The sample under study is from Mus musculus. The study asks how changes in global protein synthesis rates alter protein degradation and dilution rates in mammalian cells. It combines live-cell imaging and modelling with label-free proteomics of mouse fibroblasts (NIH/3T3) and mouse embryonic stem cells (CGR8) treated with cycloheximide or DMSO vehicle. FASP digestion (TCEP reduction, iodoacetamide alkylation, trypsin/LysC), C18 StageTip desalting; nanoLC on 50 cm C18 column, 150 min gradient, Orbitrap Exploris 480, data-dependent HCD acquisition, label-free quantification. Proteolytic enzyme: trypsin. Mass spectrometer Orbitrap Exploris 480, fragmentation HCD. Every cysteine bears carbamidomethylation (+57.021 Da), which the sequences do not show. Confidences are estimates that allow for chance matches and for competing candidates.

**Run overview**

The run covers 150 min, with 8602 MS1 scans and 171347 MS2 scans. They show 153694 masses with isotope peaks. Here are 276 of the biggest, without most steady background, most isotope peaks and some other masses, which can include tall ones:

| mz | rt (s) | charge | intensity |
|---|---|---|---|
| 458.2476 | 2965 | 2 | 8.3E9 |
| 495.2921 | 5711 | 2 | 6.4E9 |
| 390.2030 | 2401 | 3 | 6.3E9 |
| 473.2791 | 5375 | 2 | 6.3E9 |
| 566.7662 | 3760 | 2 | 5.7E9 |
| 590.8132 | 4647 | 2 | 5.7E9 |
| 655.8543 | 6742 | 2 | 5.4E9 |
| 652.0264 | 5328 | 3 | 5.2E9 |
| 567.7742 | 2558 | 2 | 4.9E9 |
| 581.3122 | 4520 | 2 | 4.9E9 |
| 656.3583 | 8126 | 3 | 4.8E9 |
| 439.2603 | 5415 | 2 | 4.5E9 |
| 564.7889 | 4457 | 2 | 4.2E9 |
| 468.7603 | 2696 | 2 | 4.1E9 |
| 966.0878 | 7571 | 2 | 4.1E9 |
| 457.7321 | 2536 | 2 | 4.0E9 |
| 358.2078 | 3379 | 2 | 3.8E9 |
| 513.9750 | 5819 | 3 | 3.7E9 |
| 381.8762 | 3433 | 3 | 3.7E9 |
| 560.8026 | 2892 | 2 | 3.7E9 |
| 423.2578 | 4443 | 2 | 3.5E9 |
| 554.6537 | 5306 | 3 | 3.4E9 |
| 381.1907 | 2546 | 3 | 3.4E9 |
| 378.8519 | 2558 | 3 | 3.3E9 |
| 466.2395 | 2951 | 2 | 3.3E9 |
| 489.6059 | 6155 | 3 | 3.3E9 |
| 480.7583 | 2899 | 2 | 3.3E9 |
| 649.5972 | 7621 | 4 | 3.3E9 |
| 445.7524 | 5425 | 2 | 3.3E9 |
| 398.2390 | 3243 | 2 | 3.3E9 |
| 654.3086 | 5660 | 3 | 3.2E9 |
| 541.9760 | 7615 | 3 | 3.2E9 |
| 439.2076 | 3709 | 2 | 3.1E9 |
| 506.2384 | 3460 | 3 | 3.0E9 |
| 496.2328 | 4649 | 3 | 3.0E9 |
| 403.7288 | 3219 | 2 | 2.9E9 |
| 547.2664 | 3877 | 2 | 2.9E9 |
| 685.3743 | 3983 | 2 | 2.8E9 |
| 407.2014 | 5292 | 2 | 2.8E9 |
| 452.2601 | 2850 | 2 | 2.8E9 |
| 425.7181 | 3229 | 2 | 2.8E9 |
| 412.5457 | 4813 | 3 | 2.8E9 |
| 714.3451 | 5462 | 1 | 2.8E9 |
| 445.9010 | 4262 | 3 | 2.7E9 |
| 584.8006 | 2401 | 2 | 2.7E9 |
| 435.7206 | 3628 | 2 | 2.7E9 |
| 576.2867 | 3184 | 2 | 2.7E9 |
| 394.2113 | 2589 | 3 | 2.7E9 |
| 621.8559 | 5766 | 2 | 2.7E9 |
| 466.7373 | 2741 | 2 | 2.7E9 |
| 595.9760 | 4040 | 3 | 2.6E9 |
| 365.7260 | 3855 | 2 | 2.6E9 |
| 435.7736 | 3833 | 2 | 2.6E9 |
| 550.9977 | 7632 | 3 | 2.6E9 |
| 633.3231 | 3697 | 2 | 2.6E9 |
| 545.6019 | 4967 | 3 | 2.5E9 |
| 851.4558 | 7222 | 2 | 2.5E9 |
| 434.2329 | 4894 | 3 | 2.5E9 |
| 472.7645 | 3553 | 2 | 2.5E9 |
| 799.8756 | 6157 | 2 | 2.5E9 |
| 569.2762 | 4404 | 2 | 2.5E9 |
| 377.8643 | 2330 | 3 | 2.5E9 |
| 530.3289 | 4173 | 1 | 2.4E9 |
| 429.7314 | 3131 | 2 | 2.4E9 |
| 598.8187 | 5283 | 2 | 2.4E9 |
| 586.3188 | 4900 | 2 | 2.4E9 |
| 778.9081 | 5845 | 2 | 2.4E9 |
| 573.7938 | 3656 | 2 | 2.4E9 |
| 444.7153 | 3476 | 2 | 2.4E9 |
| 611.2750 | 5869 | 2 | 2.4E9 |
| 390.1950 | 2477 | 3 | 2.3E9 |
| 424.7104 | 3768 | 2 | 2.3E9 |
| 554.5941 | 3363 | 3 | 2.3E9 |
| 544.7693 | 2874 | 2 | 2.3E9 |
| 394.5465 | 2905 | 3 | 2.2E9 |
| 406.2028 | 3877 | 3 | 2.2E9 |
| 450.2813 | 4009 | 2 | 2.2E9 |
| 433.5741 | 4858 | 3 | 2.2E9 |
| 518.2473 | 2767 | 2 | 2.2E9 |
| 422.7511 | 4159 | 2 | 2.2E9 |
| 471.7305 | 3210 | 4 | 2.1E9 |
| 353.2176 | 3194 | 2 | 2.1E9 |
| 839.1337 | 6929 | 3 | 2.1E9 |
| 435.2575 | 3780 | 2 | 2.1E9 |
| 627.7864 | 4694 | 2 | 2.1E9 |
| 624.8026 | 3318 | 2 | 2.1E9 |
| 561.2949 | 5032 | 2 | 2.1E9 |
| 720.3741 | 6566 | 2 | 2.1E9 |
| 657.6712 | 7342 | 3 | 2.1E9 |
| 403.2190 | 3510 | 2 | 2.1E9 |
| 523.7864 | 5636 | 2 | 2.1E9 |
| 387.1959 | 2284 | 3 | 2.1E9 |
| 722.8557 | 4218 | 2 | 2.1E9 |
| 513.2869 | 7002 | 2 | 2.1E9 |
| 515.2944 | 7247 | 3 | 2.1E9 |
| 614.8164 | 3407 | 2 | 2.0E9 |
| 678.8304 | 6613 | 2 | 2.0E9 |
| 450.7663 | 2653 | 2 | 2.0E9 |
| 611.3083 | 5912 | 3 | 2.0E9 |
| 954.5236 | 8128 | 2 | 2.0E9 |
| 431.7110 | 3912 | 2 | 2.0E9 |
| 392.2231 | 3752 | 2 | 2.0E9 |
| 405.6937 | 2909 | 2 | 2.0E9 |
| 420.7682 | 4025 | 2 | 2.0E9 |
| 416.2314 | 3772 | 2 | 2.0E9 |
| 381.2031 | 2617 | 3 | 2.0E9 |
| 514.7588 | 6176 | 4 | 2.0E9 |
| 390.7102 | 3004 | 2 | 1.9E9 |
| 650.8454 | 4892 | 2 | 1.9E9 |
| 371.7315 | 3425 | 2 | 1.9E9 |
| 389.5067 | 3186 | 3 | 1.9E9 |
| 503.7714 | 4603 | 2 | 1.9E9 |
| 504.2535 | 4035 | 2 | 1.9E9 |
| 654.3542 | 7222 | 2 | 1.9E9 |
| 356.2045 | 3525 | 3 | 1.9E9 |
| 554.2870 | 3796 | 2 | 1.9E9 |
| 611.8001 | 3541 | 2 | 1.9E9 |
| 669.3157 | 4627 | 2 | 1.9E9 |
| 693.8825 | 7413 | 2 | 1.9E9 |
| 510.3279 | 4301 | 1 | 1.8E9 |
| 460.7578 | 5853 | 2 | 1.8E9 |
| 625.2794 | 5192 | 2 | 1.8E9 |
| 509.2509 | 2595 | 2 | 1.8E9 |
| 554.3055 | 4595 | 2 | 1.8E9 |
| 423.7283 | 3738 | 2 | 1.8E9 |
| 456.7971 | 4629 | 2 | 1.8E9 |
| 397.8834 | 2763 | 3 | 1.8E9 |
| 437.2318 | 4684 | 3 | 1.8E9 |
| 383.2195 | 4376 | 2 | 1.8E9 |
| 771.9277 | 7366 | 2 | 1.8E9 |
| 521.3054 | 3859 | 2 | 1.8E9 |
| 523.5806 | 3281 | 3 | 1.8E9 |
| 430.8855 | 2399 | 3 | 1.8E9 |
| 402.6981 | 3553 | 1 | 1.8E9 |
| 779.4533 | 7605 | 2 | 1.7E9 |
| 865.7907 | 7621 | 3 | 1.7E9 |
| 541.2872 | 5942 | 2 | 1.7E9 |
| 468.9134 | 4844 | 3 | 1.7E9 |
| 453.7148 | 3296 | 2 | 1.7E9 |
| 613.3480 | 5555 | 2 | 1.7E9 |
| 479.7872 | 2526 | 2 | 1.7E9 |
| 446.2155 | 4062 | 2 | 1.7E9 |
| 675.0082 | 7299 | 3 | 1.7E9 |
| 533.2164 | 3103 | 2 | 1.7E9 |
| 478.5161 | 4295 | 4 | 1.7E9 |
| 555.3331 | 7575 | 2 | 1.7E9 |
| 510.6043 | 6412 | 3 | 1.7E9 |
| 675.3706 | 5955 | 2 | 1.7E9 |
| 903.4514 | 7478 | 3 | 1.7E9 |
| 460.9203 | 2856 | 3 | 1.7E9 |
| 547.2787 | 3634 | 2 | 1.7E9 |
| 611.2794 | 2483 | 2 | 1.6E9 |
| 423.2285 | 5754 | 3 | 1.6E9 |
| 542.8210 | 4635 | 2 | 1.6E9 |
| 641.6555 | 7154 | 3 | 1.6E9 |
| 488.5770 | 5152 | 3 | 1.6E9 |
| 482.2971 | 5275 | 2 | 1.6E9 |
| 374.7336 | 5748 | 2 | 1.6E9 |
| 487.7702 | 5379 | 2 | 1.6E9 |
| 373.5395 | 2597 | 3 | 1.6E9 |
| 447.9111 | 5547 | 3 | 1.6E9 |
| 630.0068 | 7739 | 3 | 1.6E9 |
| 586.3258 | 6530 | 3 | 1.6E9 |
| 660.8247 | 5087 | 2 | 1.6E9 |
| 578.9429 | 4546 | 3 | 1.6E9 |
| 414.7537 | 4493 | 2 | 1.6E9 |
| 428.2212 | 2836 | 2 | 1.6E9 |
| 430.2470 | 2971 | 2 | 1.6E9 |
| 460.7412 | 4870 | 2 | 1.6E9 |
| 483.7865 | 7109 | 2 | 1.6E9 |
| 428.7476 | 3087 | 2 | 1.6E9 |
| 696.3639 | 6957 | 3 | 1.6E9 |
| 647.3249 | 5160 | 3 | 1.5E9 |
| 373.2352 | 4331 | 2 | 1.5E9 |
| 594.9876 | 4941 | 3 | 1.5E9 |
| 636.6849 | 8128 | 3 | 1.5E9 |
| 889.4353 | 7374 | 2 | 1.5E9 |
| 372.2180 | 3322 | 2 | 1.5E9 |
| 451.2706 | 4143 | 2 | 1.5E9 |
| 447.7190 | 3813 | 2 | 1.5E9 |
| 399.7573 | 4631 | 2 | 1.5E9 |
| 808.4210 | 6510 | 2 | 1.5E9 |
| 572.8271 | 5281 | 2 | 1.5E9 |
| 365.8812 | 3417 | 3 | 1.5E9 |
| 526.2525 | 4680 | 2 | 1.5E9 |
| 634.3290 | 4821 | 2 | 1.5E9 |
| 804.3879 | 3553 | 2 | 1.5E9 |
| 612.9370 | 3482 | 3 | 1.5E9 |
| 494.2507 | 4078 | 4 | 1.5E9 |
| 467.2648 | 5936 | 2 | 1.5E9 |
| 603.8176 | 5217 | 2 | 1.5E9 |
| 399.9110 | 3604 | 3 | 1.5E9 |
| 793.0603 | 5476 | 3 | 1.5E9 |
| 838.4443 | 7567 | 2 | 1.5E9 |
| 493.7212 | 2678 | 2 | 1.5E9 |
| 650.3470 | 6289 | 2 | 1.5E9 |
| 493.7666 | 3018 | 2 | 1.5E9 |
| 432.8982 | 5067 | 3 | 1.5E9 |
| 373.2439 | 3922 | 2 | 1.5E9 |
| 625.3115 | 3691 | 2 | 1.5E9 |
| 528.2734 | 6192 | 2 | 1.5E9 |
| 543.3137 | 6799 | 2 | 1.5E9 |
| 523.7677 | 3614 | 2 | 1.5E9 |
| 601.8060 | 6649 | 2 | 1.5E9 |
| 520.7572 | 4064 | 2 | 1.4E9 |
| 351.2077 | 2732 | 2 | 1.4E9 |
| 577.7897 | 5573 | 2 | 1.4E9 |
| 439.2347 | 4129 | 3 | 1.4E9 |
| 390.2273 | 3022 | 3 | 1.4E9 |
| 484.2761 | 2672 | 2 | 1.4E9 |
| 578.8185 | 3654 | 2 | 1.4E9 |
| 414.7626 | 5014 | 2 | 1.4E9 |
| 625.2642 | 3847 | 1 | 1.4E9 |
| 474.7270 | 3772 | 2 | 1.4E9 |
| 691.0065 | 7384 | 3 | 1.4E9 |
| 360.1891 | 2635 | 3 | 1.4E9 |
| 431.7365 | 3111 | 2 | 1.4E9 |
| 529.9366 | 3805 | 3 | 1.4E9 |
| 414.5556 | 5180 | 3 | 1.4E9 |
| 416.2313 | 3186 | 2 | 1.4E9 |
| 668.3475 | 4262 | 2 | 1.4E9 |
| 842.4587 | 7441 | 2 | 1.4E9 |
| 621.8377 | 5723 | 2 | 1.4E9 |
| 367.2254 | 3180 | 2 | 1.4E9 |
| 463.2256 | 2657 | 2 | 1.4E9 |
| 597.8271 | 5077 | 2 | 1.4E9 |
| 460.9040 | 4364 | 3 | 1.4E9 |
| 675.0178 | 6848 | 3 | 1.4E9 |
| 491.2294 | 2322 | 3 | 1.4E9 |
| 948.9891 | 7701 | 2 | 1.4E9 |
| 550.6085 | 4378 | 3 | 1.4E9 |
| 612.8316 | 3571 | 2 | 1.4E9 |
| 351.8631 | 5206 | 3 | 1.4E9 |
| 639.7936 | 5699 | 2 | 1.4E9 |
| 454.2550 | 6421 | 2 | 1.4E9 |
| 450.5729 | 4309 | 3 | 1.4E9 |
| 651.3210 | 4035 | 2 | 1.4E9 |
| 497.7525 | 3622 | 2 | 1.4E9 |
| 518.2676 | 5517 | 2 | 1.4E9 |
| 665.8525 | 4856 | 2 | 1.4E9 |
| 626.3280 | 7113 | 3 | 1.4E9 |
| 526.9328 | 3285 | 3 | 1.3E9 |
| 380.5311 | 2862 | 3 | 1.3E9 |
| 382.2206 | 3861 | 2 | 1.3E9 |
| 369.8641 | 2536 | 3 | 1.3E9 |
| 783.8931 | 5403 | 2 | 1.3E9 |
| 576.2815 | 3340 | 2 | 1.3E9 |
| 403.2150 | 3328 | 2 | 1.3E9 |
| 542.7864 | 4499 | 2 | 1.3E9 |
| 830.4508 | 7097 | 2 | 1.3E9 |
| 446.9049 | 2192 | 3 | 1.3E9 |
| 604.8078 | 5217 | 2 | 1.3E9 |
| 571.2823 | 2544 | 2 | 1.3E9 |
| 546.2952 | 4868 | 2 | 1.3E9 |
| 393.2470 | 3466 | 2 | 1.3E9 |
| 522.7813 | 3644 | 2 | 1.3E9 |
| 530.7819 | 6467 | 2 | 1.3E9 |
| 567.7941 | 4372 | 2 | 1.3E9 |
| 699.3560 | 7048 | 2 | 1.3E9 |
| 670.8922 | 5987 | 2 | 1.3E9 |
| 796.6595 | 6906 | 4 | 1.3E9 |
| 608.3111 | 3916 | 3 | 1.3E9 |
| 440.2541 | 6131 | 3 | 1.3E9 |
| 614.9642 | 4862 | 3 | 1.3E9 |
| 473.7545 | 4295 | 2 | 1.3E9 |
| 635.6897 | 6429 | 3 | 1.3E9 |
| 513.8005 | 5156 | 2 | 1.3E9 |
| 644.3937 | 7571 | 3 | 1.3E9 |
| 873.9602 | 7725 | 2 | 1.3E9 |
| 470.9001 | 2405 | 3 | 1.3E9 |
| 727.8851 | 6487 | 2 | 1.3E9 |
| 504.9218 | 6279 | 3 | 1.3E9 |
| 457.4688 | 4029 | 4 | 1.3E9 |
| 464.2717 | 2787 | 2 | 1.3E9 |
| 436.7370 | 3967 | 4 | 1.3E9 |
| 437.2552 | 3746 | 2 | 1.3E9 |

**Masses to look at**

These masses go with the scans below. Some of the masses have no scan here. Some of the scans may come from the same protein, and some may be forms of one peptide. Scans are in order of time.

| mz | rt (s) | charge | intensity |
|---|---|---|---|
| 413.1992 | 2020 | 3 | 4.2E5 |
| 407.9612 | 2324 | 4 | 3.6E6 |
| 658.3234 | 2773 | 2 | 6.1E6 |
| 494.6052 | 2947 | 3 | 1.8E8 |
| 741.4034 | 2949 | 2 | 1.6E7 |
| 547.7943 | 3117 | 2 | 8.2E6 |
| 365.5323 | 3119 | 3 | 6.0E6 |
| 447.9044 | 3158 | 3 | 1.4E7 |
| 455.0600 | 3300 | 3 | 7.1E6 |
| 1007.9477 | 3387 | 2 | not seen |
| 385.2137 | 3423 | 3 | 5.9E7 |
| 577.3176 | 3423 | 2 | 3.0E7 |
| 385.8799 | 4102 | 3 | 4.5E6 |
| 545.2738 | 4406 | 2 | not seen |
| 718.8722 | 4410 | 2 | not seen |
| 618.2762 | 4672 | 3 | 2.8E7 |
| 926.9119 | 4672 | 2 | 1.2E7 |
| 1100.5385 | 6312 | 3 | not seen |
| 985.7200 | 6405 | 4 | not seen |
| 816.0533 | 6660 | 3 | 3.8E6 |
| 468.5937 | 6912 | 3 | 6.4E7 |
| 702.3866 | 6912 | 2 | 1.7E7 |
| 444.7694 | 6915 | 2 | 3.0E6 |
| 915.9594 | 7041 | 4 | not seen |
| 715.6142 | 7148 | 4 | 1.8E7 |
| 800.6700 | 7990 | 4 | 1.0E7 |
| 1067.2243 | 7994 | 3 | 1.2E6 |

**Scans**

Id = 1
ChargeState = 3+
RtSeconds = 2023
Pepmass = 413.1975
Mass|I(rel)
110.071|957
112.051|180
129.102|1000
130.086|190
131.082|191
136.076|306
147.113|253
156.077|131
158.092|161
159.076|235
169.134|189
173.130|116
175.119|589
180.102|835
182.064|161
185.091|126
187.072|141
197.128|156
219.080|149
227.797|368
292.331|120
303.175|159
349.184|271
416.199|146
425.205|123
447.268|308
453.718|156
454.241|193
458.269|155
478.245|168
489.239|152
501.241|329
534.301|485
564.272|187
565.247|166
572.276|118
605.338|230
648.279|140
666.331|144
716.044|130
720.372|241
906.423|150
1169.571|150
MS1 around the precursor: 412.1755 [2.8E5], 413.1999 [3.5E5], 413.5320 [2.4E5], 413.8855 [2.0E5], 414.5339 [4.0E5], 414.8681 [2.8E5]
Peaks accounted for: y1+ +R 175.119 | y4+ +GSK 447.268 | y5+ +S 534.301 | y6+ +A 605.338 | y6++ 303.175 | y7+ +D 720.372 | y8++ +E 425.205 | y9+ +G 906.423 | y9++ 453.718 | y10++ +A 489.239 | y1-NH3+ 158.092 | y8-H2O++ 416.199 | b2-CH4SO+ 197.128
Candidates, best first:
* LM[Oxidation]AGEDASGSKR: secure, 99%
Protein: Zinc finger FYVE domain-containing protein 21 (Zfyve21, Q8VCM3)

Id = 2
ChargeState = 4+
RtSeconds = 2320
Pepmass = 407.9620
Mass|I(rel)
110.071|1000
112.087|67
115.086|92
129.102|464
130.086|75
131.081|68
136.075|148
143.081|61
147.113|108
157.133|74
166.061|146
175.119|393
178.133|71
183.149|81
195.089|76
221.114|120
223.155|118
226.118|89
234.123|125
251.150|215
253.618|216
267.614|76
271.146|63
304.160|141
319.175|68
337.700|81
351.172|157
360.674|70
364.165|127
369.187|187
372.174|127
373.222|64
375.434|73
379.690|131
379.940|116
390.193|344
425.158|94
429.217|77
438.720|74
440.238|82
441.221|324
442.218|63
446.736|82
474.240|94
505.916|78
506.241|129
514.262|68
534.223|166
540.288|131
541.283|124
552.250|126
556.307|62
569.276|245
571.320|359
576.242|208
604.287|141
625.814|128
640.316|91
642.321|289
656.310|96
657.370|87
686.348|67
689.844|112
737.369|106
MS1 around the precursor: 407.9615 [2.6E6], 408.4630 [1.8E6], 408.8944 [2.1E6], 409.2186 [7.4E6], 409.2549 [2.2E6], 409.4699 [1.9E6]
Peaks accounted for: y1+ +R 175.119 | y2+ +E 304.160 | y3+ +H 441.221 | y3++ 221.114 | y4+ +Q 569.276 | y5+ +A 640.316 | y6+ +P 737.369 | y6++ 369.187 | y10++ 625.814 | y12++ +GA 689.844 | y13+++ +H 505.916 | y13++++ 379.690 | b2+ +LH 251.150 | b8++ 446.736 | y4-NH3+ 552.250 | y6-NH3++ 360.674 | a2+ 223.155 | internal-IERD 514.262 | imm(H) 110.071 | imm(R-NH3) 112.087 | y13++++ isotope 379.940
Candidates, best first:
* LHGAIERDPAQHER: secure, 99%
Protein: SWI/SNF-related matrix-associated actin-dependent regulator of chromatin subfamily E member 1-related (Hmg20b, Q9Z104)

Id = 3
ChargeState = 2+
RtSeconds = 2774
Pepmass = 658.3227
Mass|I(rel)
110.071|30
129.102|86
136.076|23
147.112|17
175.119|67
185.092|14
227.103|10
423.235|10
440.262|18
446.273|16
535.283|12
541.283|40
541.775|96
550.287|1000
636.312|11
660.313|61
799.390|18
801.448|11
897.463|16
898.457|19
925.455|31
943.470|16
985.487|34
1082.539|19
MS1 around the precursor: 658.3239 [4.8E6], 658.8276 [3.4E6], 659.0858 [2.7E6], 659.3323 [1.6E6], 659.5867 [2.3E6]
Peaks accounted for: y1+ +R 175.119 | y5+ 660.313 | y9++ 550.287 | y6-NH3+ 799.390 | y7-H2O+ 897.463 | y7-NH3+ 898.457 | y8-NH3+ 985.487 | y9-NH3+ 1082.539 | y9-H2O++ 541.283 | y9-NH3++ 541.775 | internal-PS 185.092 | internal-PSVR 440.262
Candidates, best first:
* TDPSVRPMQER: probable, 90%
Protein: OCIA domain-containing protein 1 (Ociad1, Q9CRD0)

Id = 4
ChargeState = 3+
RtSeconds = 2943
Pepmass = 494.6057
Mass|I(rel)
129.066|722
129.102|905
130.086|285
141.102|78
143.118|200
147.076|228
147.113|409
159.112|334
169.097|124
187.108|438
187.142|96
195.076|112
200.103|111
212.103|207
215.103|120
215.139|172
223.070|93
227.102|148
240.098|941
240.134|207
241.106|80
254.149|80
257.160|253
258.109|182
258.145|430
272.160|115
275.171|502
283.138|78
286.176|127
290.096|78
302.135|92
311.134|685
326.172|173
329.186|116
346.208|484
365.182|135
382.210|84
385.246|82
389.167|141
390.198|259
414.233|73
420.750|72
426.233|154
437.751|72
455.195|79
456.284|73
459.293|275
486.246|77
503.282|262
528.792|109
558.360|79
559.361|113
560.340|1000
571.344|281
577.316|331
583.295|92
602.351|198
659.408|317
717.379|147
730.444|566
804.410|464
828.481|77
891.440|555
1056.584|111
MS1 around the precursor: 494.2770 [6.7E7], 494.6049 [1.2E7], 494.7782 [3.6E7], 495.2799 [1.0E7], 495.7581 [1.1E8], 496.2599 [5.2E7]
Peaks accounted for: y1+ +K 147.113 | y5+ 571.344 | y5++ 286.176 | y7+ +EK 828.481 | y9+ +PM 1056.584 | y9++ 528.792 | y10++ +P 577.316 | b2+ +KE 258.145 | b4+ +AP 426.233 | y1-H2O+ 129.102 | y1-NH3+ 130.086 | y4-H2O+ 456.284 | b2-H2O+ 240.134
Candidates, best first:
* KEAPPMEKPEVVK: secure, 99%
Protein: Small ribosomal subunit protein uS19 (Rps15, P62843)
Probably mixed in: EQAVTLAQK, charge 2, m/z 494.28; its peaks: b2+ 258.109 | y2+ 275.171 | y3+ 346.208 | y4+ 459.293 | y5+ 560.340 | y6+ 659.408 | y7+ 730.444

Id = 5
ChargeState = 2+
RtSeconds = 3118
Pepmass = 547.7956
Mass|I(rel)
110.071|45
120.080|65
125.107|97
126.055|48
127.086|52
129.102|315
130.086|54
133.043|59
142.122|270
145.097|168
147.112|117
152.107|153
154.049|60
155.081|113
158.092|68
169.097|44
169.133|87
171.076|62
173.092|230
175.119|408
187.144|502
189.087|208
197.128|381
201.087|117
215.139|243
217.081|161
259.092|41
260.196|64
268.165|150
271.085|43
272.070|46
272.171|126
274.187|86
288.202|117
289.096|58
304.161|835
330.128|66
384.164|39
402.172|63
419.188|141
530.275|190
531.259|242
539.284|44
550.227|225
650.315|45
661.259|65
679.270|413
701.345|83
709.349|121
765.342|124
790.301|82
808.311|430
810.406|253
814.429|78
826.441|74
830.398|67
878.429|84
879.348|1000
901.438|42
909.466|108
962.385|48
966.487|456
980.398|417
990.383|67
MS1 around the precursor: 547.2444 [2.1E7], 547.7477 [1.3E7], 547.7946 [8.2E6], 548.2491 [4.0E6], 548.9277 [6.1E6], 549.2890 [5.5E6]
Peaks accounted for: y1+ +R 175.119 | y2+ +L 288.202 | y5+ +YEE 709.349 | y7+ +VT 909.466 | y8+ +G 966.487 | y1-NH3+ 158.092 | b2-NH3+ 169.097 | b3-NH3+ 268.165 | parent-NH3++ 539.284
Candidates, best first:
* KGVTYEELR: secure, 99%
Protein: OCIA domain-containing protein 1 (Ociad1, Q9CRD0)
Probably mixed in: LTAEEMDER, charge 2, m/z 547.24; its peaks: b2+ 215.139 | y2+ 304.161 | y3+ 419.188 | y4+ 550.227 | y5+ 679.270 | y6+ 808.311 | y7+ 879.348 | y8+ 980.398

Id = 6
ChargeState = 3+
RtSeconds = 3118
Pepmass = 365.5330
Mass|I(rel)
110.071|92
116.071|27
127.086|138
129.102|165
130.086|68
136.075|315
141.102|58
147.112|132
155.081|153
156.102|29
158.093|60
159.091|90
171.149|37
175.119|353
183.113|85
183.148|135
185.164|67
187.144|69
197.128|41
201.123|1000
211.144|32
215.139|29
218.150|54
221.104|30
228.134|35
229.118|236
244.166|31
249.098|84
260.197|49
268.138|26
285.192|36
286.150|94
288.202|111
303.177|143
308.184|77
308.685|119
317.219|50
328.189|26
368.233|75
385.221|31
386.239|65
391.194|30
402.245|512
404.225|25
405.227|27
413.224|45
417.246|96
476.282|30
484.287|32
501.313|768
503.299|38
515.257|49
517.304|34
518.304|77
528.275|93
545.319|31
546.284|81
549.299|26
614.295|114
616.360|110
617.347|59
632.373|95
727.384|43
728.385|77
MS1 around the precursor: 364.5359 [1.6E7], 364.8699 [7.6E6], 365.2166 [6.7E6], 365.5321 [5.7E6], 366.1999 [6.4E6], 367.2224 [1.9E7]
Peaks accounted for: y1+ +R 175.119 | y2+ +L 288.202 | y3+ +E 417.246 | y4+ +E 546.284 | b3+ +KGV 285.192 | b4+ +T 386.239 | b5+ +Y 549.299 | y1-NH3+ 158.093 | y4-H2O+ 528.275 | b4-H2O+ 368.233 | imm(Y) 136.075
Candidates, best first:
* KGVTYEELR: secure, 99%
Protein: OCIA domain-containing protein 1 (Ociad1, Q9CRD0)

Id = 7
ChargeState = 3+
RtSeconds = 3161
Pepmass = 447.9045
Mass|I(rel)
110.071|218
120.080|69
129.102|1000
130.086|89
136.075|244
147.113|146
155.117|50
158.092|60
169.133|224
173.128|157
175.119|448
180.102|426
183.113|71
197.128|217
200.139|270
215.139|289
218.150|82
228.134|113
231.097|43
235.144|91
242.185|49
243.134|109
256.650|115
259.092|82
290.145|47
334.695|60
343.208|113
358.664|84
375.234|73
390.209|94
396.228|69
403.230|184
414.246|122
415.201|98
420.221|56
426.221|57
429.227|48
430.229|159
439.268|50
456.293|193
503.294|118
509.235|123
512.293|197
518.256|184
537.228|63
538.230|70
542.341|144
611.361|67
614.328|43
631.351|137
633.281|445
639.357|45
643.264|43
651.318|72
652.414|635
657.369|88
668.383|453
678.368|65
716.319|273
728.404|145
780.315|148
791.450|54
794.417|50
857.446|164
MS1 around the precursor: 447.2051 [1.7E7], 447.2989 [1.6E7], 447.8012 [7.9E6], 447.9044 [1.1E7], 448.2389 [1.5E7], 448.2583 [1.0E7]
Peaks accounted for: y1+ +R 175.119 | y3+ +PA 343.208 | y4+ +A 414.246 | y5+ +K 542.341 | y6+ +D 657.369 | y7+ +A 728.404 | y8+ +E 857.446 | y8++ 429.227 | b2+ +LE 243.134 | y1-NH3+ 158.092 | y6-H2O+ 639.357 | y8-H2O++ 420.221 | a2+ 215.139
Candidates, best first:
* LEEIEADKAPAR: secure, 99%
Protein: ATP-binding cassette sub-family F member 3 (Abcf3, Q8K268)
Probably mixed in: NLGVHISR, charge 2, m/z 448.26; its peaks: b2+ 228.134 | y3+ 375.234 | y4+ 512.293 | y5+ 611.361 | y6+ 668.383

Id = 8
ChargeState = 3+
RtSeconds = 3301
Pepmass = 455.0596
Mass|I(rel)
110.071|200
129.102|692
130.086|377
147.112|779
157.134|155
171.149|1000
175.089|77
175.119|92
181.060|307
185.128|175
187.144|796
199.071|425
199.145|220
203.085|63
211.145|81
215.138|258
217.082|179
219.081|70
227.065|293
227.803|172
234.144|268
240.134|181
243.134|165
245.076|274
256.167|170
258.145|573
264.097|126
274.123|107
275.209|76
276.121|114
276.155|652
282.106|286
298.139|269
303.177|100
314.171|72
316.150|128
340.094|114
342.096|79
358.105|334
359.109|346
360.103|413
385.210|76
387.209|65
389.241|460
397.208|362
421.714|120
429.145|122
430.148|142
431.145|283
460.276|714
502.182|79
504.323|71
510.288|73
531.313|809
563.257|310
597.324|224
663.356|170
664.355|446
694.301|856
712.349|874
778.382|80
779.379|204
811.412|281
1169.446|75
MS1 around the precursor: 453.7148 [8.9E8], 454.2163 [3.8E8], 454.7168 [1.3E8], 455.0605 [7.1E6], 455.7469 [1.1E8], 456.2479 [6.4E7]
Peaks accounted for: none made
Candidates, best first: no reliable match
Seems to contain ions of: VVDSLYSK, charge 2, m/z 455.75; its peaks: y1+ 147.112 | b2+ 199.145 | y2+ 234.144 | b3+ 314.171 | y3+ 397.208 | y4+ 510.288 | y5+ 597.324 | y6+ 712.349

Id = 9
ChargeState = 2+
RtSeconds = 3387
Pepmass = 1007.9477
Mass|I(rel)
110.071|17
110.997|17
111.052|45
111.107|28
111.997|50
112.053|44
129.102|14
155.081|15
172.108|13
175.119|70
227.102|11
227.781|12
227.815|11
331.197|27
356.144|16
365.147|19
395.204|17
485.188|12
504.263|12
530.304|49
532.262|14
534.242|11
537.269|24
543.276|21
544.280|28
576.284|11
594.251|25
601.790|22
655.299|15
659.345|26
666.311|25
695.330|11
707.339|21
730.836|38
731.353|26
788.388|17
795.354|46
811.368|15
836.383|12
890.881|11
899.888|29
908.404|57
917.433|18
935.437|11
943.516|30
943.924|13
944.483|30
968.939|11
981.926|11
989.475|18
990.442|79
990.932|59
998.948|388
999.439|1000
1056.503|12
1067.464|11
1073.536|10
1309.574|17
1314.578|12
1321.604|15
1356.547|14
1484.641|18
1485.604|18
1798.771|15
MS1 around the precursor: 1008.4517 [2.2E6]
Peaks accounted for: y1+ +R 175.119 | y4+ +QLN 530.304 | y5+ +E 659.345 | y6+ +E 788.388 | y7+ +E 917.433 | y8+ +R 1073.536 | y8++ 537.269 | y9++ +E 601.790 | y10++ +E 666.311 | y11++ +E 730.836 | y12++ +E 795.354 | y14++ +PE 908.404 | y15++ +A 943.924 | b11+ 1356.547 | b12+ +E 1485.604 | y8-NH3+ 1056.503 | y10-NH3+ 1314.578 | y14-NH3+ 1798.771 | y14-NH3++ 899.888 | a2+ 172.108 | parent-H2O++ 998.948 | parent-NH3++ 999.439 | internal-PE 227.102 | internal-PEE 356.144 | internal-PEEE 485.188
Candidates, best first:
* QAPEEEEEREEEQLNR: secure, 99%
Protein: pre-rRNA 2'-O-ribose RNA methyltransferase FTSJ3 (Ftsj3, Q9DBE9)

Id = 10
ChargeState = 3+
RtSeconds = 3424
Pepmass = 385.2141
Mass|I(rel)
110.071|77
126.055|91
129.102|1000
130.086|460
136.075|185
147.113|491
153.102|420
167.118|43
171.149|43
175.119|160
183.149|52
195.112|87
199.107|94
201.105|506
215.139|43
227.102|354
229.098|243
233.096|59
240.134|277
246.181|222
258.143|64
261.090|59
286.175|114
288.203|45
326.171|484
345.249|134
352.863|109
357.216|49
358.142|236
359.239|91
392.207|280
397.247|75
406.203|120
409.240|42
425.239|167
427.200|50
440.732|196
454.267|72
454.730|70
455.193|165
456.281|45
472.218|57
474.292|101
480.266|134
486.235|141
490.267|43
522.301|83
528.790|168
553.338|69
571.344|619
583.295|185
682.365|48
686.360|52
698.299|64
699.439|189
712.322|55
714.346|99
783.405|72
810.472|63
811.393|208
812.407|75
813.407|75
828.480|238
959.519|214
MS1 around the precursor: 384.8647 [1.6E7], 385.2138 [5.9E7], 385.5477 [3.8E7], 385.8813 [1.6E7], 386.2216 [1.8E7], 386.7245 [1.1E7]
Against scan 4, this peptide measures about 328.17 Da lighter. Recurring here: scan 4's y1+, y5+, y5++, y7+ and y9++.
Peaks accounted for: y1+ +K 147.113 | y2+ +V 246.181 | y3+ +V 345.249 | y4+ +E 474.292 | y5+ +P 571.344 | y5++ 286.175 | y6+ +K 699.439 | y7+ +E 828.480 | y8+ +M 959.519 | y8++ 480.266 | y9++ +P 528.790 | y9+++ 352.863 | b2+ +PP 195.112 | b4+ +ME 455.193 | b5+ +K 583.295 | b8++ +PEV 454.730 | y1-H2O+ 129.102 | y1-NH3+ 130.086 | y4-H2O+ 456.281 | y5-H2O+ 553.338 | y7-H2O+ 810.472 | a2+ 167.118 | a4+ 427.200 | internal-PEV 326.171 | internal-PME 358.142 | internal-PEVV 425.239 | internal-KPEV 454.267 | internal-PMEK 486.235
Candidates, best first:
* PPMEKPEVVK: secure, 99%
Protein: Small ribosomal subunit protein uS19 (Rps15, P62843)

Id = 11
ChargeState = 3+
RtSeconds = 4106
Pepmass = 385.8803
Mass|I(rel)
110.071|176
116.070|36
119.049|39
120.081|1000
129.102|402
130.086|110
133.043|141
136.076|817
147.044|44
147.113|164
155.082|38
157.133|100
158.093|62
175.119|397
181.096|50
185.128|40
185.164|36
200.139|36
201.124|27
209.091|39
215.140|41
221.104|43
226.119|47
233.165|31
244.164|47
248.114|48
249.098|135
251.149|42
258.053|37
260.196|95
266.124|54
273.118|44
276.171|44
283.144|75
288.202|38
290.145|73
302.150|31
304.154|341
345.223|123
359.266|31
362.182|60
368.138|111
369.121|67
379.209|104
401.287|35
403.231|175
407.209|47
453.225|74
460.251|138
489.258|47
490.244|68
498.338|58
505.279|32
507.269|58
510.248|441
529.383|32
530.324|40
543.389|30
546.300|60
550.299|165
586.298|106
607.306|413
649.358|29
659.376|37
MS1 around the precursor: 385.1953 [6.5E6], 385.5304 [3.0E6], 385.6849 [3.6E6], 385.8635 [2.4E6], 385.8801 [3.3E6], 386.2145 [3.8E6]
Peaks accounted for: y1+ +R 175.119 | y2+ +D 290.145 | y3+ +I 403.231 | y4+ +F 550.299 | y5+ +V 649.358 | b2+ +QH 266.124 | b3+ +I 379.209 | b4+ +Q 507.269 | y1-NH3+ 158.093 | y2-NH3+ 273.118 | y8-H2O++ 505.279 | b2-H2O+ 248.114 | b2-NH3+ 249.098 | b3-NH3+ 362.182 | b4-H2O+ 489.258 | b4-NH3+ 490.244 | imm(H) 110.071 | imm(F) 120.081
Candidates, best first:
* QHIQVFIDR: secure, 99%
Protein: ATP-binding cassette sub-family F member 3 (Abcf3, Q8K268)

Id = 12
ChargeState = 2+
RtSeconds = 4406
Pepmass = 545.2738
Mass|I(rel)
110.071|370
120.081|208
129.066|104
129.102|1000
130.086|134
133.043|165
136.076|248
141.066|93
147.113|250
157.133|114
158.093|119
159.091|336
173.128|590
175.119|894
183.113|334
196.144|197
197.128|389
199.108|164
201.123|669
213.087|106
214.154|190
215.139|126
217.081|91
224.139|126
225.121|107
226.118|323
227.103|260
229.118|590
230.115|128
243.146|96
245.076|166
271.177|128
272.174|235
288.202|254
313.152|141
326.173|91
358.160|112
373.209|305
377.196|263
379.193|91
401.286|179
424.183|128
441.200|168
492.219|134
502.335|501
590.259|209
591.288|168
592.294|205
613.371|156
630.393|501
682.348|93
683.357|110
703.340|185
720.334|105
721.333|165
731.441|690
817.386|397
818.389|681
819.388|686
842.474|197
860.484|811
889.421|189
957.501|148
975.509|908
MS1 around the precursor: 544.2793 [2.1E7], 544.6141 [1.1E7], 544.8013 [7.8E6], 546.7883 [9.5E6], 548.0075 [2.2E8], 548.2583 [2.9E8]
Peaks accounted for: y1+ +K 147.113 | y3+ +PE 373.209 | y5+ +GC 590.259 | y6+ +L 703.340 | y7+ +W 889.421 | b2+ +TV 201.123 | y1-H2O+ 129.102 | y1-NH3+ 130.086 | b2-H2O+ 183.113 | a2+ 173.128 | imm(C(cam)) 133.043 | imm(W) 159.091
Candidates, best first:
* TVWLGCPEK: secure, 99%
Protein: Probable phospholipid-transporting ATPase IIB (Atp9b, P98195)
Probably mixed in: LDETQTLLR, charge 2, m/z 544.80; its peaks: y1+ 175.119 | b2+ 229.118 | y2+ 288.202 | b3+ 358.160 | y3+ 401.286 | y4+ 502.335 | y5+ 630.393 | y6+ 731.441 | y7+ 860.484 | y8+ 975.509

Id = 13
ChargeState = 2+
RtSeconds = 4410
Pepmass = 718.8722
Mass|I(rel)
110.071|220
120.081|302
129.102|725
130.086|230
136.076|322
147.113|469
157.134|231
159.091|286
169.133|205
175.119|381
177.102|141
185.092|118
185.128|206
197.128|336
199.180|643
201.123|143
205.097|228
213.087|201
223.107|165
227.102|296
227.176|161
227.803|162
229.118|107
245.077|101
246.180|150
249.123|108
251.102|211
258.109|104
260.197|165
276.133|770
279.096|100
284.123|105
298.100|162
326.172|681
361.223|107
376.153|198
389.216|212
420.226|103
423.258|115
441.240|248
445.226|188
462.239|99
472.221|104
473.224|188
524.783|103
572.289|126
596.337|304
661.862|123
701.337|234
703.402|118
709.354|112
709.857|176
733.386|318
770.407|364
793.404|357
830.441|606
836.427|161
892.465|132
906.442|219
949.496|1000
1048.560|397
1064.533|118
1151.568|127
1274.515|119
Peaks accounted for: y1+ +K 147.113 | y6+ 836.427 | y8+ +DI 1064.533 | y9+ +S 1151.568 | b2+ +AL 185.128 | y1-H2O+ 129.102 | y1-NH3+ 130.086 | a2+ 157.134 | parent-H2O++ 709.857 | imm(F) 120.081
Candidates, best first:
* ALTSDIFEEQRK: secure, 99%
Protein: Ribosyldihydronicotinamide dehydrogenase [quinone] (Nqo2, Q9JI75)

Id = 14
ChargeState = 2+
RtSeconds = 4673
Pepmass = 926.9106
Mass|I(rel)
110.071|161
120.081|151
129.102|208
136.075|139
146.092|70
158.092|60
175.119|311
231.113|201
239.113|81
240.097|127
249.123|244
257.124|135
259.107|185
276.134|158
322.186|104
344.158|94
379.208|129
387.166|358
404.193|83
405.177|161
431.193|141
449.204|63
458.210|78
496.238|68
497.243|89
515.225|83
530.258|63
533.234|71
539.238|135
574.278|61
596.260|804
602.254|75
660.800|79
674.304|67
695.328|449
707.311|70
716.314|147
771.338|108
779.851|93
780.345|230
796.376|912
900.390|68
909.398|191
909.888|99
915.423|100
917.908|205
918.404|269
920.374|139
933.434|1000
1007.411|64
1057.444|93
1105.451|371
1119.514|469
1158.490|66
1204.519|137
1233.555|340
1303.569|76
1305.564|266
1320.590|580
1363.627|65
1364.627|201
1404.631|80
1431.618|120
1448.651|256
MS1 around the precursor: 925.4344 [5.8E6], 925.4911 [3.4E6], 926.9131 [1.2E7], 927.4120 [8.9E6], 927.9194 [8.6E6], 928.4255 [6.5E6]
Peaks accounted for: y1+ +R 175.119 | y2+ +F 322.186 | y3+ +G 379.208 | y4+ +C 539.238 | y5+ +G 596.260 | y6+ +V 695.328 | y7+ +T 796.376 | y8+ +H 933.434 | y9+ +W 1119.514 | y10+ +N 1233.555 | y11+ +S 1320.590 | y11++ 660.800 | y12+ +Q 1448.651 | b3+ +EFQ 405.177 | b4+ +Q 533.234 | b8+ 1057.444 | b9+ +T 1158.490 | y1-NH3+ 158.092 | y8-H2O+ 915.423 | y11-NH3+ 1303.569 | y12-NH3+ 1431.618 | y12-NH3++ 716.314 | y13-H2O++ 779.851 | y13-NH3++ 780.345 | b2-H2O+ 259.107 | b3-H2O+ 387.166 | b4-H2O+ 515.225 | b5-H2O+ 602.254 | a2+ 249.123 | parent-H2O++ 917.908 | parent-NH3++ 918.404 | internal-HT 239.113 | internal-QQ 257.124 | internal-FQ 276.134 | internal-QQS 344.158 | internal-FQQ 404.193 | imm(H) 110.071 | imm(F) 120.081
Candidates, best first:
* EFQQSNWHTVGCGFR: secure, 99%
Protein: Methionine adenosyltransferase 2 subunit beta (Mat2b, Q99LB6)

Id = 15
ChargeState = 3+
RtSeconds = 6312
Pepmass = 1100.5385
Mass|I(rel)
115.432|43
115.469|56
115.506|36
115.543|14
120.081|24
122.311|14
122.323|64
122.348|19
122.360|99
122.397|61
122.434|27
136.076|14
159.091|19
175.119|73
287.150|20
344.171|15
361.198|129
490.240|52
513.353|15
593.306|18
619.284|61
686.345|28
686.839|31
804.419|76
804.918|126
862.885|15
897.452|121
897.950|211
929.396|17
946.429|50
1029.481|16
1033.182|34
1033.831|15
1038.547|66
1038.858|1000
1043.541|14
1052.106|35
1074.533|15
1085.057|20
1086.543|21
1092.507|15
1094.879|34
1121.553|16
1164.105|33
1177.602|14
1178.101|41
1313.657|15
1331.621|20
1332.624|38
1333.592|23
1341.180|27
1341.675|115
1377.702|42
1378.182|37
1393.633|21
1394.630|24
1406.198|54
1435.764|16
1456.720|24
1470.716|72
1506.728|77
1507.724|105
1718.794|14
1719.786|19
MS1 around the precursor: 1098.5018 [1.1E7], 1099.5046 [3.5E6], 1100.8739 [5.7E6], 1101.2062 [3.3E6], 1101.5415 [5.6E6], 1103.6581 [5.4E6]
Peaks accounted for: y1+ +R 175.119 | y2+ +W 361.198 | y7+ 946.429 | y12+ 1393.633 | y13+ +I 1506.728 | y15+ +PD 1718.794 | y19++ 1086.543 | b4+ 490.240 | b5+ +E 619.284 | b9+ 1029.481 | b12++ +VSR 686.345 | b16++ 897.452 | b22++ 1177.602 | b25++ +PTE 1341.180 | y2-NH3+ 344.171 | y7-NH3+ 929.396 | parent-NH3+++ 1094.879 | imm(F) 120.081 | imm(Y) 136.076 | imm(W) 159.091 | b16++ isotope 897.950 | y12+ isotope 1394.630 | y13+ isotope 1507.724 | y15+ isotope 1719.786
Candidates, best first:
* ADFREPNAQVSRPIPDIGGGYIPTEEEWR: probable, 90%
Protein: OCIA domain-containing protein 1 (Ociad1, Q9CRD0)

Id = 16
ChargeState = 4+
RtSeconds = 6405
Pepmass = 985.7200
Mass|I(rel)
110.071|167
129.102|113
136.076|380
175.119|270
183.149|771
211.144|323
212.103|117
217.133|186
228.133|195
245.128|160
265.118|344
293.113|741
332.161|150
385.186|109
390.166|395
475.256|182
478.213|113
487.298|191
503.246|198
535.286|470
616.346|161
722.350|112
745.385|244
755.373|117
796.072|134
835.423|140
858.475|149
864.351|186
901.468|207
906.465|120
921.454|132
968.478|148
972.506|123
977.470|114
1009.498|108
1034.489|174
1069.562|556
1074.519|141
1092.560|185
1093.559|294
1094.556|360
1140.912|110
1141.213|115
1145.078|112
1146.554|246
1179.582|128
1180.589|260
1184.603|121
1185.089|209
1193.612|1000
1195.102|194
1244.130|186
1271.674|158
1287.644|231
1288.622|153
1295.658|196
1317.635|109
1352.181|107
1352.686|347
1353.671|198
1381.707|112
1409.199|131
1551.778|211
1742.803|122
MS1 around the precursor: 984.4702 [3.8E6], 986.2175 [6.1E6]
Peaks accounted for: y1+ +R 175.119 | y4+ +SPK 487.298 | y5+ +E 616.346 | y6+ +E 745.385 | y7+ +L 858.475 | y8+ +N 972.506 | y9+ +P 1069.562 | y9++ 535.286 | y11+ +PE 1295.658 | y12+ +G 1352.686 | y14+ +AQ 1551.778 | y16++ +HI 901.468 | y18++ +TD 1009.498 | y20++ +GI 1094.556 | y21++ +T 1145.078 | y22++ +P 1193.612 | y22+++ 796.072 | y23++ +T 1244.130 | y24++ +S 1287.644 | y25++ +E 1352.181 | y26++ +N 1409.199 | y32+++ 1146.554 | b2+ +YE 293.113 | b3+ +P 390.166 | b4+ +I 503.246 | y10-H2O+ 1180.589 | y22-H2O++ 1184.603 | y22-NH3++ 1185.089 | a2+ 265.118 | a4+ 475.256 | internal-PI-CO 183.149 | internal-PI 211.144 | internal-PN 212.103 | internal-PF-CO 217.133 | internal-NL 228.133 | internal-PF 245.128 | internal-PFS 332.161 | imm(H) 110.071 | imm(Y) 136.076
Candidates, best first:
* YEPIPFSASMNESTPTGITDHIAQGPEPNLEESPKR: secure, 99%
Protein: OCIA domain-containing protein 1 (Ociad1, Q9CRD0)

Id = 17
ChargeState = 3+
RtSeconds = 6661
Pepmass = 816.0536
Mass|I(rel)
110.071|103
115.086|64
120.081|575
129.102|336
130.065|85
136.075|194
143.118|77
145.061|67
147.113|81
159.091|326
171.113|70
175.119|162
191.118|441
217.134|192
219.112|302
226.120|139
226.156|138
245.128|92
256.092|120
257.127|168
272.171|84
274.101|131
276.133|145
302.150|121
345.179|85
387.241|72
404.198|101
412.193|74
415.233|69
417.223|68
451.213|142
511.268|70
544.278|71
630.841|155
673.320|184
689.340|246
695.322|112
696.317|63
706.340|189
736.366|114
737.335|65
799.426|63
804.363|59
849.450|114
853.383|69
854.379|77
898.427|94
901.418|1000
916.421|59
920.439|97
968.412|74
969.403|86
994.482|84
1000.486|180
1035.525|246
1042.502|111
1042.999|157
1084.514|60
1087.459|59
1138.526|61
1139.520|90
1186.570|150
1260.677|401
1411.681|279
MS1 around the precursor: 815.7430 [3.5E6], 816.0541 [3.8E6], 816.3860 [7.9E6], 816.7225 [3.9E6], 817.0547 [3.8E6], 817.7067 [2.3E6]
Peaks accounted for: y1+ +R 175.119 | y2+ +P 272.171 | y5+ +KEC 689.340 | y6+ +D 804.363 | y7+ +P 901.418 | y7++ 451.213 | y8+ +V 1000.486 | y9+ +W 1186.570 | y11+ +PQ 1411.681 | y11++ 706.340 | y15++ 920.439 | y17++ +PF 1042.502 | b2+ +AF 219.112 | b3+ +G 276.133 | a2+ 191.118 | internal-GL-CO 143.118 | internal-GS 145.061 | internal-GL 171.113 | internal-PF-CO 217.134 | internal-PQ 226.120 | internal-PF 245.128 | internal-PFG 302.150 | internal-PFGL 415.233 | internal-PQWV 511.268 | internal-PFGLE 544.278 | internal-PFGLEE 673.320 | imm(F) 120.081 | imm(W) 159.091 | y17++ isotope 1042.999
Candidates, best first:
* AFGSPFGLEEPQWVPDKECPR: secure, 99%
Protein: Zinc finger FYVE domain-containing protein 21 (Zfyve21, Q8VCM3)

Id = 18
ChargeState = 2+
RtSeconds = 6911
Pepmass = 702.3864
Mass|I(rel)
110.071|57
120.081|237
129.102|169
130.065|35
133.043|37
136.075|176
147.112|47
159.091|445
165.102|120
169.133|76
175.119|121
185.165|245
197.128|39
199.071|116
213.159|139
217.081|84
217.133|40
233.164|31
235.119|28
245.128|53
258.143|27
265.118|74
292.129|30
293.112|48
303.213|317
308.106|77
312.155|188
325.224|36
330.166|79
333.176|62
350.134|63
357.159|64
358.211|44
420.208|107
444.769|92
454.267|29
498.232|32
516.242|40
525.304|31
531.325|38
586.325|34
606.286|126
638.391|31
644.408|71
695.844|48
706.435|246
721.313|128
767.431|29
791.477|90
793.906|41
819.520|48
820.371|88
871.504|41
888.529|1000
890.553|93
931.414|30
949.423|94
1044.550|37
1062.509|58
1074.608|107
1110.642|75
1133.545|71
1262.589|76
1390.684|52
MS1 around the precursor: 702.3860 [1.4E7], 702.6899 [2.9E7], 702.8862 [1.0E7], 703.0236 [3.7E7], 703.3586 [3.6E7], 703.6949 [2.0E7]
Peaks accounted for: y1+ +R 175.119 | y2+ +K 303.213 | y4+ +ID 531.325 | y5+ +L 644.408 | y6+ +F 791.477 | y7+ +P 888.529 | y7++ 444.769 | y8+ +W 1074.608 | b2+ +ES 217.081 | b3+ +L 330.166 | b4+ +W 516.242 | y7-NH3+ 871.504 | b2-H2O+ 199.071 | b3-H2O+ 312.155 | b4-H2O+ 498.232 | internal-PF-CO 217.133 | internal-PF 245.128 | internal-PFL 358.211 | internal-PFLID 586.325 | imm(F) 120.081 | imm(W) 159.091
Candidates, best first:
* ESLWPFLIDKR: secure, 99%
Protein: Methionine adenosyltransferase 2 subunit beta (Mat2b, Q99LB6)
Probably mixed in: VLFCPVKEALEVDWSGEK, charge 3, m/z 702.69; its peaks: y1+ 147.112 | b2+ 213.159 | y3+ 333.176 | y4+ 420.208 | y5+ 606.286 | y6+ 721.313 | y8+ 949.423 | b9+ 1044.550 | y9+ 1062.509 | y10+ 1133.545 | y11+ 1262.589 | y12+ 1390.684

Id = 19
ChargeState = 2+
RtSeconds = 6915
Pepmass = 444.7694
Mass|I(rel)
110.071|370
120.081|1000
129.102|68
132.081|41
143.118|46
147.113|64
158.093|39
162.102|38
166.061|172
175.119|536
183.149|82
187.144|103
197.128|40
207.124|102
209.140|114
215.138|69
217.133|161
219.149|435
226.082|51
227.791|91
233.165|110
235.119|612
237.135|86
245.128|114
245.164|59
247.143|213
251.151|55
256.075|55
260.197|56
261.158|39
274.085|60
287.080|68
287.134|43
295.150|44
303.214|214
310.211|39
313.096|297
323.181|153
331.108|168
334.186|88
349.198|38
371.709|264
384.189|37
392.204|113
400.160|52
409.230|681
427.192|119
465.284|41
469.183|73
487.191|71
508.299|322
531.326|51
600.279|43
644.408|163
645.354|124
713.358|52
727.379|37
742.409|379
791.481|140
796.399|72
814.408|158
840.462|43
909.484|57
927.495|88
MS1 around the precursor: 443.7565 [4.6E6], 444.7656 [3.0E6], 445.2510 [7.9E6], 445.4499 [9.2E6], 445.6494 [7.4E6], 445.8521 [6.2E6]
Relative to scan 18, this peptide measures about 515.23 Da lighter. The peaks in common include scan 18's y1+, y2+, y4+, y5+ and y6+.
Peaks accounted for: y1+ +R 175.119 | y2+ +K 303.214 | y4+ +ID 531.326 | y5+ +L 644.408 | y6+ +F 791.481 | b2+ +PF 245.128 | y1-NH3+ 158.093 | b6-NH3++ 349.198 | a2+ 217.133 | imm(F) 120.081
Candidates, best first:
* PFLIDKR: probable, 90%
Protein: Methionine adenosyltransferase 2 subunit beta (Mat2b, Q99LB6)

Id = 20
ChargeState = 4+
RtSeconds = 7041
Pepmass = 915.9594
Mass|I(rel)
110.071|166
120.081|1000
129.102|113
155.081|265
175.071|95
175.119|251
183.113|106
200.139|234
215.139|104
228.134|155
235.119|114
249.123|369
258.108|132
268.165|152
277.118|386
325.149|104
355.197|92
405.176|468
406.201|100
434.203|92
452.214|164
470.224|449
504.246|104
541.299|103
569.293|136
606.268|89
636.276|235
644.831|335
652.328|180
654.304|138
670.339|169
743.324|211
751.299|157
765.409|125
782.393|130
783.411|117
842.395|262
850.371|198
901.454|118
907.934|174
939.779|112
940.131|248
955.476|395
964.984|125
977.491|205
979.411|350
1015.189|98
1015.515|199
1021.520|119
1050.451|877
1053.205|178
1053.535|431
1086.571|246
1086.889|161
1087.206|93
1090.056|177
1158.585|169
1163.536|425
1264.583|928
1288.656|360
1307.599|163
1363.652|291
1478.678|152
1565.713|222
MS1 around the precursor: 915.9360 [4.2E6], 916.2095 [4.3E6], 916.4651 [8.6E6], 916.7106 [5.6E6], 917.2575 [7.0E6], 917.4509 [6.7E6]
Peaks accounted for: y1+ +R 175.119 | y5+ 606.268 | y6+ +H 743.324 | y7+ +V 842.395 | y8+ +I 955.476 | y11+ +PHV 1288.656 | y11++ 644.831 | y13++ +FQ 782.393 | y16++ +IHD 964.984 | y17++ +L 1021.520 | y18++ +H 1090.056 | y19++ +H 1158.585 | y23+++ 901.454 | y24+++ +D 939.779 | y25+++ +L 977.491 | y26+++ +L 1015.189 | y27+++ +N 1053.205 | b2+ +FE 277.118 | b3+ +Q 405.176 | b4+ +V 504.246 | a2+ 249.123 | imm(H) 110.071 | imm(F) 120.081 | y26+++ isotope 1015.515 | y27+++ isotope 1053.535
Candidates, best first:
* FEQVNLLDSEAVHHLIHDFQPHVIVHCAAER: secure, 99%
Protein: Methionine adenosyltransferase 2 subunit beta (Mat2b, Q99LB6)

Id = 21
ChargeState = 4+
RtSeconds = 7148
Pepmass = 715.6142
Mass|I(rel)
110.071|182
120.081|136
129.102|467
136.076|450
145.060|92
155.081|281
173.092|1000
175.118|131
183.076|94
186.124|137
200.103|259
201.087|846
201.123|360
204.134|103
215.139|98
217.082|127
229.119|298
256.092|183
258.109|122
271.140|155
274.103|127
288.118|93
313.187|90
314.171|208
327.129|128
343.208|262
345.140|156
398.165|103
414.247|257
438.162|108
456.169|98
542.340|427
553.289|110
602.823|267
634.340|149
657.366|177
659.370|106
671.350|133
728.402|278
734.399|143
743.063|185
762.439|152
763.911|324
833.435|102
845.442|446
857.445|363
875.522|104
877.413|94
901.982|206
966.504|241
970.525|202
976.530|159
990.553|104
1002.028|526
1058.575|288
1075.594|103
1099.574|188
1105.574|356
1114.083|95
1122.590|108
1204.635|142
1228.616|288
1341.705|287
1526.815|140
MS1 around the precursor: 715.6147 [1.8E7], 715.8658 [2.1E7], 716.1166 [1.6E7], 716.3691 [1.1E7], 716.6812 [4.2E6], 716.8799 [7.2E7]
Against scan 7, the neutral mass is about 1517.74 Da heavier. Shared peaks include scan 7's y1+, y3+, y4+, y5+, y6+, y7+ and y8+.
Peaks accounted for: y1+ +R 175.118 | y3+ +PA 343.208 | y4+ +A 414.247 | y5+ +K 542.340 | y6+ +D 657.366 | y7+ +A 728.402 | y8+ +E 857.445 | y9+ +I 970.525 | y10+ +E 1099.574 | y11+ +E 1228.616 | y12+ +L 1341.705 | y12++ 671.350 | y14+ +GK 1526.815 | y14++ 763.911 | y15++ +Y 845.442 | y16++ +I 901.982 | y17++ +E 966.504 | y18++ +A 1002.028 | y19++ +L 1058.575 | y20++ +Q 1122.590 | b2+ +AE 201.087 | b3+ +G 258.109 | b4+ +S 345.140 | y20-NH3++ 1114.083 | b2-H2O+ 183.076 | b4-H2O+ 327.129 | b5-H2O+ 456.169 | a2+ 173.092 | internal-GS 145.060 | internal-GK 186.124 | internal-AQ 200.103 | internal-SE 217.082 | internal-EGS-H2O 256.092 | internal-AAQ 271.140 | internal-EGS 274.103 | internal-SEA 288.118 | internal-AQL 313.187 | internal-LAE 314.171 | imm(Y) 136.076
Candidates, best first:
* AEGSEAAQLAEIYGKLEEIEADKAPAR: secure, 99%
Protein: ATP-binding cassette sub-family F member 3 (Abcf3, Q8K268)

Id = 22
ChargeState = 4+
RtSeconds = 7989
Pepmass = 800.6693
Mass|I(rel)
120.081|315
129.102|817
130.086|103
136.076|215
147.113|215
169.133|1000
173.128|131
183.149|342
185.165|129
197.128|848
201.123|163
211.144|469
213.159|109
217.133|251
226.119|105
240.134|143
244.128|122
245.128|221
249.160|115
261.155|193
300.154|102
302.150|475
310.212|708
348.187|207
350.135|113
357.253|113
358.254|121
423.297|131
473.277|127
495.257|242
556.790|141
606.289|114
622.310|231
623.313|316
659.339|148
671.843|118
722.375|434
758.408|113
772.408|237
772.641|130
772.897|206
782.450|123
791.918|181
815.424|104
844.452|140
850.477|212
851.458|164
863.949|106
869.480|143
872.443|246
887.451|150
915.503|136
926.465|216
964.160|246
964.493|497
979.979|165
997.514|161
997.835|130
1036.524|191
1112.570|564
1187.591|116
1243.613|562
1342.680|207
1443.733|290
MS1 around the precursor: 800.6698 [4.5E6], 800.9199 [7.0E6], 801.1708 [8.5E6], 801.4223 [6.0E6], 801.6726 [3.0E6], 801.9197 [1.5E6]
Peaks accounted for: y1+ +K 147.113 | y2+ +N 261.155 | y3+ +S 348.187 | y4+ +F 495.257 | y5+ +Q 623.313 | y6+ +V 722.375 | y7+ +K 850.477 | y9+ +FD 1112.570 | y9++ 556.790 | y10+ +M 1243.613 | y10++ 622.310 | y11+ +V 1342.680 | y11++ 671.843 | y12+ +T 1443.733 | y17++ 979.979 | y18++ +L 1036.524 | y24+++ 926.465 | y25+++ +L 964.160 | b2+ +IP 211.144 | b3+ +V 310.212 | b4+ +L 423.297 | y1-H2O+ 129.102 | y1-NH3+ 130.086 | y2-NH3+ 244.128 | y5-NH3+ 606.289 | a2+ 183.149 | internal-PV-CO 169.133 | internal-VT-CO 173.128 | internal-VL-CO 185.165 | internal-PV 197.128 | internal-VT 201.123 | internal-VL 213.159 | internal-YGE 350.135 | internal-PVLY 473.277 | internal-PVLYGE 659.339 | imm(F) 120.081 | imm(Y) 136.076 | y25+++ isotope 964.493
Candidates, best first:
* IPVLYGEVEKLEESAVTVMFDKVQFSNK: secure, 99%
Protein: Methionine adenosyltransferase 2 subunit beta (Mat2b, Q99LB6)

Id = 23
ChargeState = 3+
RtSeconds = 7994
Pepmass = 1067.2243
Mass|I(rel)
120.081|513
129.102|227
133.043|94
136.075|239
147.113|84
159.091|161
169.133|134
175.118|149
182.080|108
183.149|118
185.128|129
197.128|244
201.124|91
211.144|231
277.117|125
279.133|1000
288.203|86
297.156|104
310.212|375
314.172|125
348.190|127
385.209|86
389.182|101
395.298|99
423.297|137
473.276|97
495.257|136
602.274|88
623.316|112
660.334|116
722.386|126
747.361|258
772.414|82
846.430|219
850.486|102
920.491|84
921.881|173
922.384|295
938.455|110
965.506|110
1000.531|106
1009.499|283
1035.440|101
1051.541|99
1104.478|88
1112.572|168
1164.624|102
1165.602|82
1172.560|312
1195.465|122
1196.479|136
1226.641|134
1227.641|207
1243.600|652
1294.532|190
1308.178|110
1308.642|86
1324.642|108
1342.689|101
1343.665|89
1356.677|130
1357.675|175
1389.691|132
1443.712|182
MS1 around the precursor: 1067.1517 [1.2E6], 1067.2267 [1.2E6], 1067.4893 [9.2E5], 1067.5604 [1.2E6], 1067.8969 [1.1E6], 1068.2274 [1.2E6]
The same neutral mass as scan 22, in a different charge state and at about the same time. Recurring here: that scan's y4+, y5+, y6+, y7+, y9+, y10+, y11+ and y12+.
Peaks accounted for: y1+ +K 147.113 | y3+ +SN 348.190 | y4+ +F 495.257 | y5+ +Q 623.316 | y6+ +V 722.386 | y7+ +K 850.486 | y8+ +D 965.506 | y9+ +F 1112.572 | y10+ +M 1243.600 | y11+ +V 1342.689 | y12+ +T 1443.712 | b2+ +IP 211.144 | b3+ +V 310.212 | b4+ +L 423.297 | b7+ +YGE 772.414 | b9+ +VE 1000.531 | y1-H2O+ 129.102 | b17-H2O++ 920.491 | a2+ 183.149 | internal-PVLY 473.276 | imm(F) 120.081 | imm(Y) 136.075
Candidates, best first:
* IPVLYGEVEKLEESAVTVMFDKVQFSNK: secure, 99%
Protein: Methionine adenosyltransferase 2 subunit beta (Mat2b, Q99LB6)

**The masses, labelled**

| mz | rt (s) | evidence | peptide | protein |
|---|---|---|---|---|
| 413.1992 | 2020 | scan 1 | LM[Oxidation]AGEDASGSKR | Zfyve21 |
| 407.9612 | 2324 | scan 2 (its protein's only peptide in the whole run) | LHGAIERDPAQHER | Hmg20b (rests on one peptide) |
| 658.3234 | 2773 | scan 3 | TDPSVRPMQER | Ociad1 |
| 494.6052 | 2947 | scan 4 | KEAPPMEKPEVVK | Rps15 |
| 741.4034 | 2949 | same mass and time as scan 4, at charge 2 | KEAPPMEKPEVVK | Rps15 |
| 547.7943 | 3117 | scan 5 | KGVTYEELR | Ociad1 |
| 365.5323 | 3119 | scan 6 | KGVTYEELR | Ociad1 |
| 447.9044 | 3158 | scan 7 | LEEIEADKAPAR | Abcf3 |
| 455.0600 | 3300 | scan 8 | unlabelled | - |
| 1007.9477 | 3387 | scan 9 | QAPEEEEEREEEQLNR | Ftsj3 |
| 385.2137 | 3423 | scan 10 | PPMEKPEVVK | Rps15 |
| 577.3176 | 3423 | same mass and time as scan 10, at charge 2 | PPMEKPEVVK | Rps15 |
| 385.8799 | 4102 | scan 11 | QHIQVFIDR | Abcf3 |
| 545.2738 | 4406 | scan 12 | TVWLGCPEK | Atp9b |
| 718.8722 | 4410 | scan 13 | ALTSDIFEEQRK | Nqo2 |
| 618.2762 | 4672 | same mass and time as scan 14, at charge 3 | EFQQSNWHTVGCGFR | Mat2b |
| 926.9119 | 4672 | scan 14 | EFQQSNWHTVGCGFR | Mat2b |
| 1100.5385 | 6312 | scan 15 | ADFREPNAQVSRPIPDIGGGYIPTEEEWR | Ociad1 |
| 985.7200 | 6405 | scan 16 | YEPIPFSASMNESTPTGITDHIAQGPEPNLEESPKR | Ociad1 |
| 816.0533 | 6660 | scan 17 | AFGSPFGLEEPQWVPDKECPR | Zfyve21 |
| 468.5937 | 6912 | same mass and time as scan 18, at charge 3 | ESLWPFLIDKR | Mat2b |
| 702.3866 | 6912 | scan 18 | ESLWPFLIDKR | Mat2b |
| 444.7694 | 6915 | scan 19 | PFLIDKR | Mat2b |
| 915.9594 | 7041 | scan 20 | FEQVNLLDSEAVHHLIHDFQPHVIVHCAAER | Mat2b |
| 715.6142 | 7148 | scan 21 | AEGSEAAQLAEIYGKLEEIEADKAPAR | Abcf3 |
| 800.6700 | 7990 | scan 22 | IPVLYGEVEKLEESAVTVMFDKVQFSNK | Mat2b |
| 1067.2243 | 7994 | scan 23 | IPVLYGEVEKLEESAVTVMFDKVQFSNK | Mat2b |

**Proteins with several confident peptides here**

- Scans 1 and 17: 2 peptides of Zinc finger FYVE domain-containing protein 21 (Zfyve21, Q8VCM3). These scans cover residues 29-49 and 201-212 of its 234 residues.
- Scans 3, 5, 6, 15 and 16: 4 peptides of OCIA domain-containing protein 1 (Ociad1, Q9CRD0). These scans cover residues 5-33, 161-205 and 220-230 of its 247 residues.
- Scans 4 and 10: 2 peptides of Small ribosomal subunit protein uS19 (Rps15, P62843). These scans cover residues 65-77 of its 145 residues.
- Scans 7, 11 and 21: 3 peptides of ATP-binding cassette sub-family F member 3 (Abcf3, Q8K268). These scans cover residues 280-306 and 435-443 of its 709 residues.
- Scans 14, 18, 19, 20, 22 and 23: 5 peptides of Methionine adenosyltransferase 2 subunit beta (Mat2b, Q99LB6). These scans cover residues 47-61, 67-97, 182-209 and 317-327 of its 334 residues.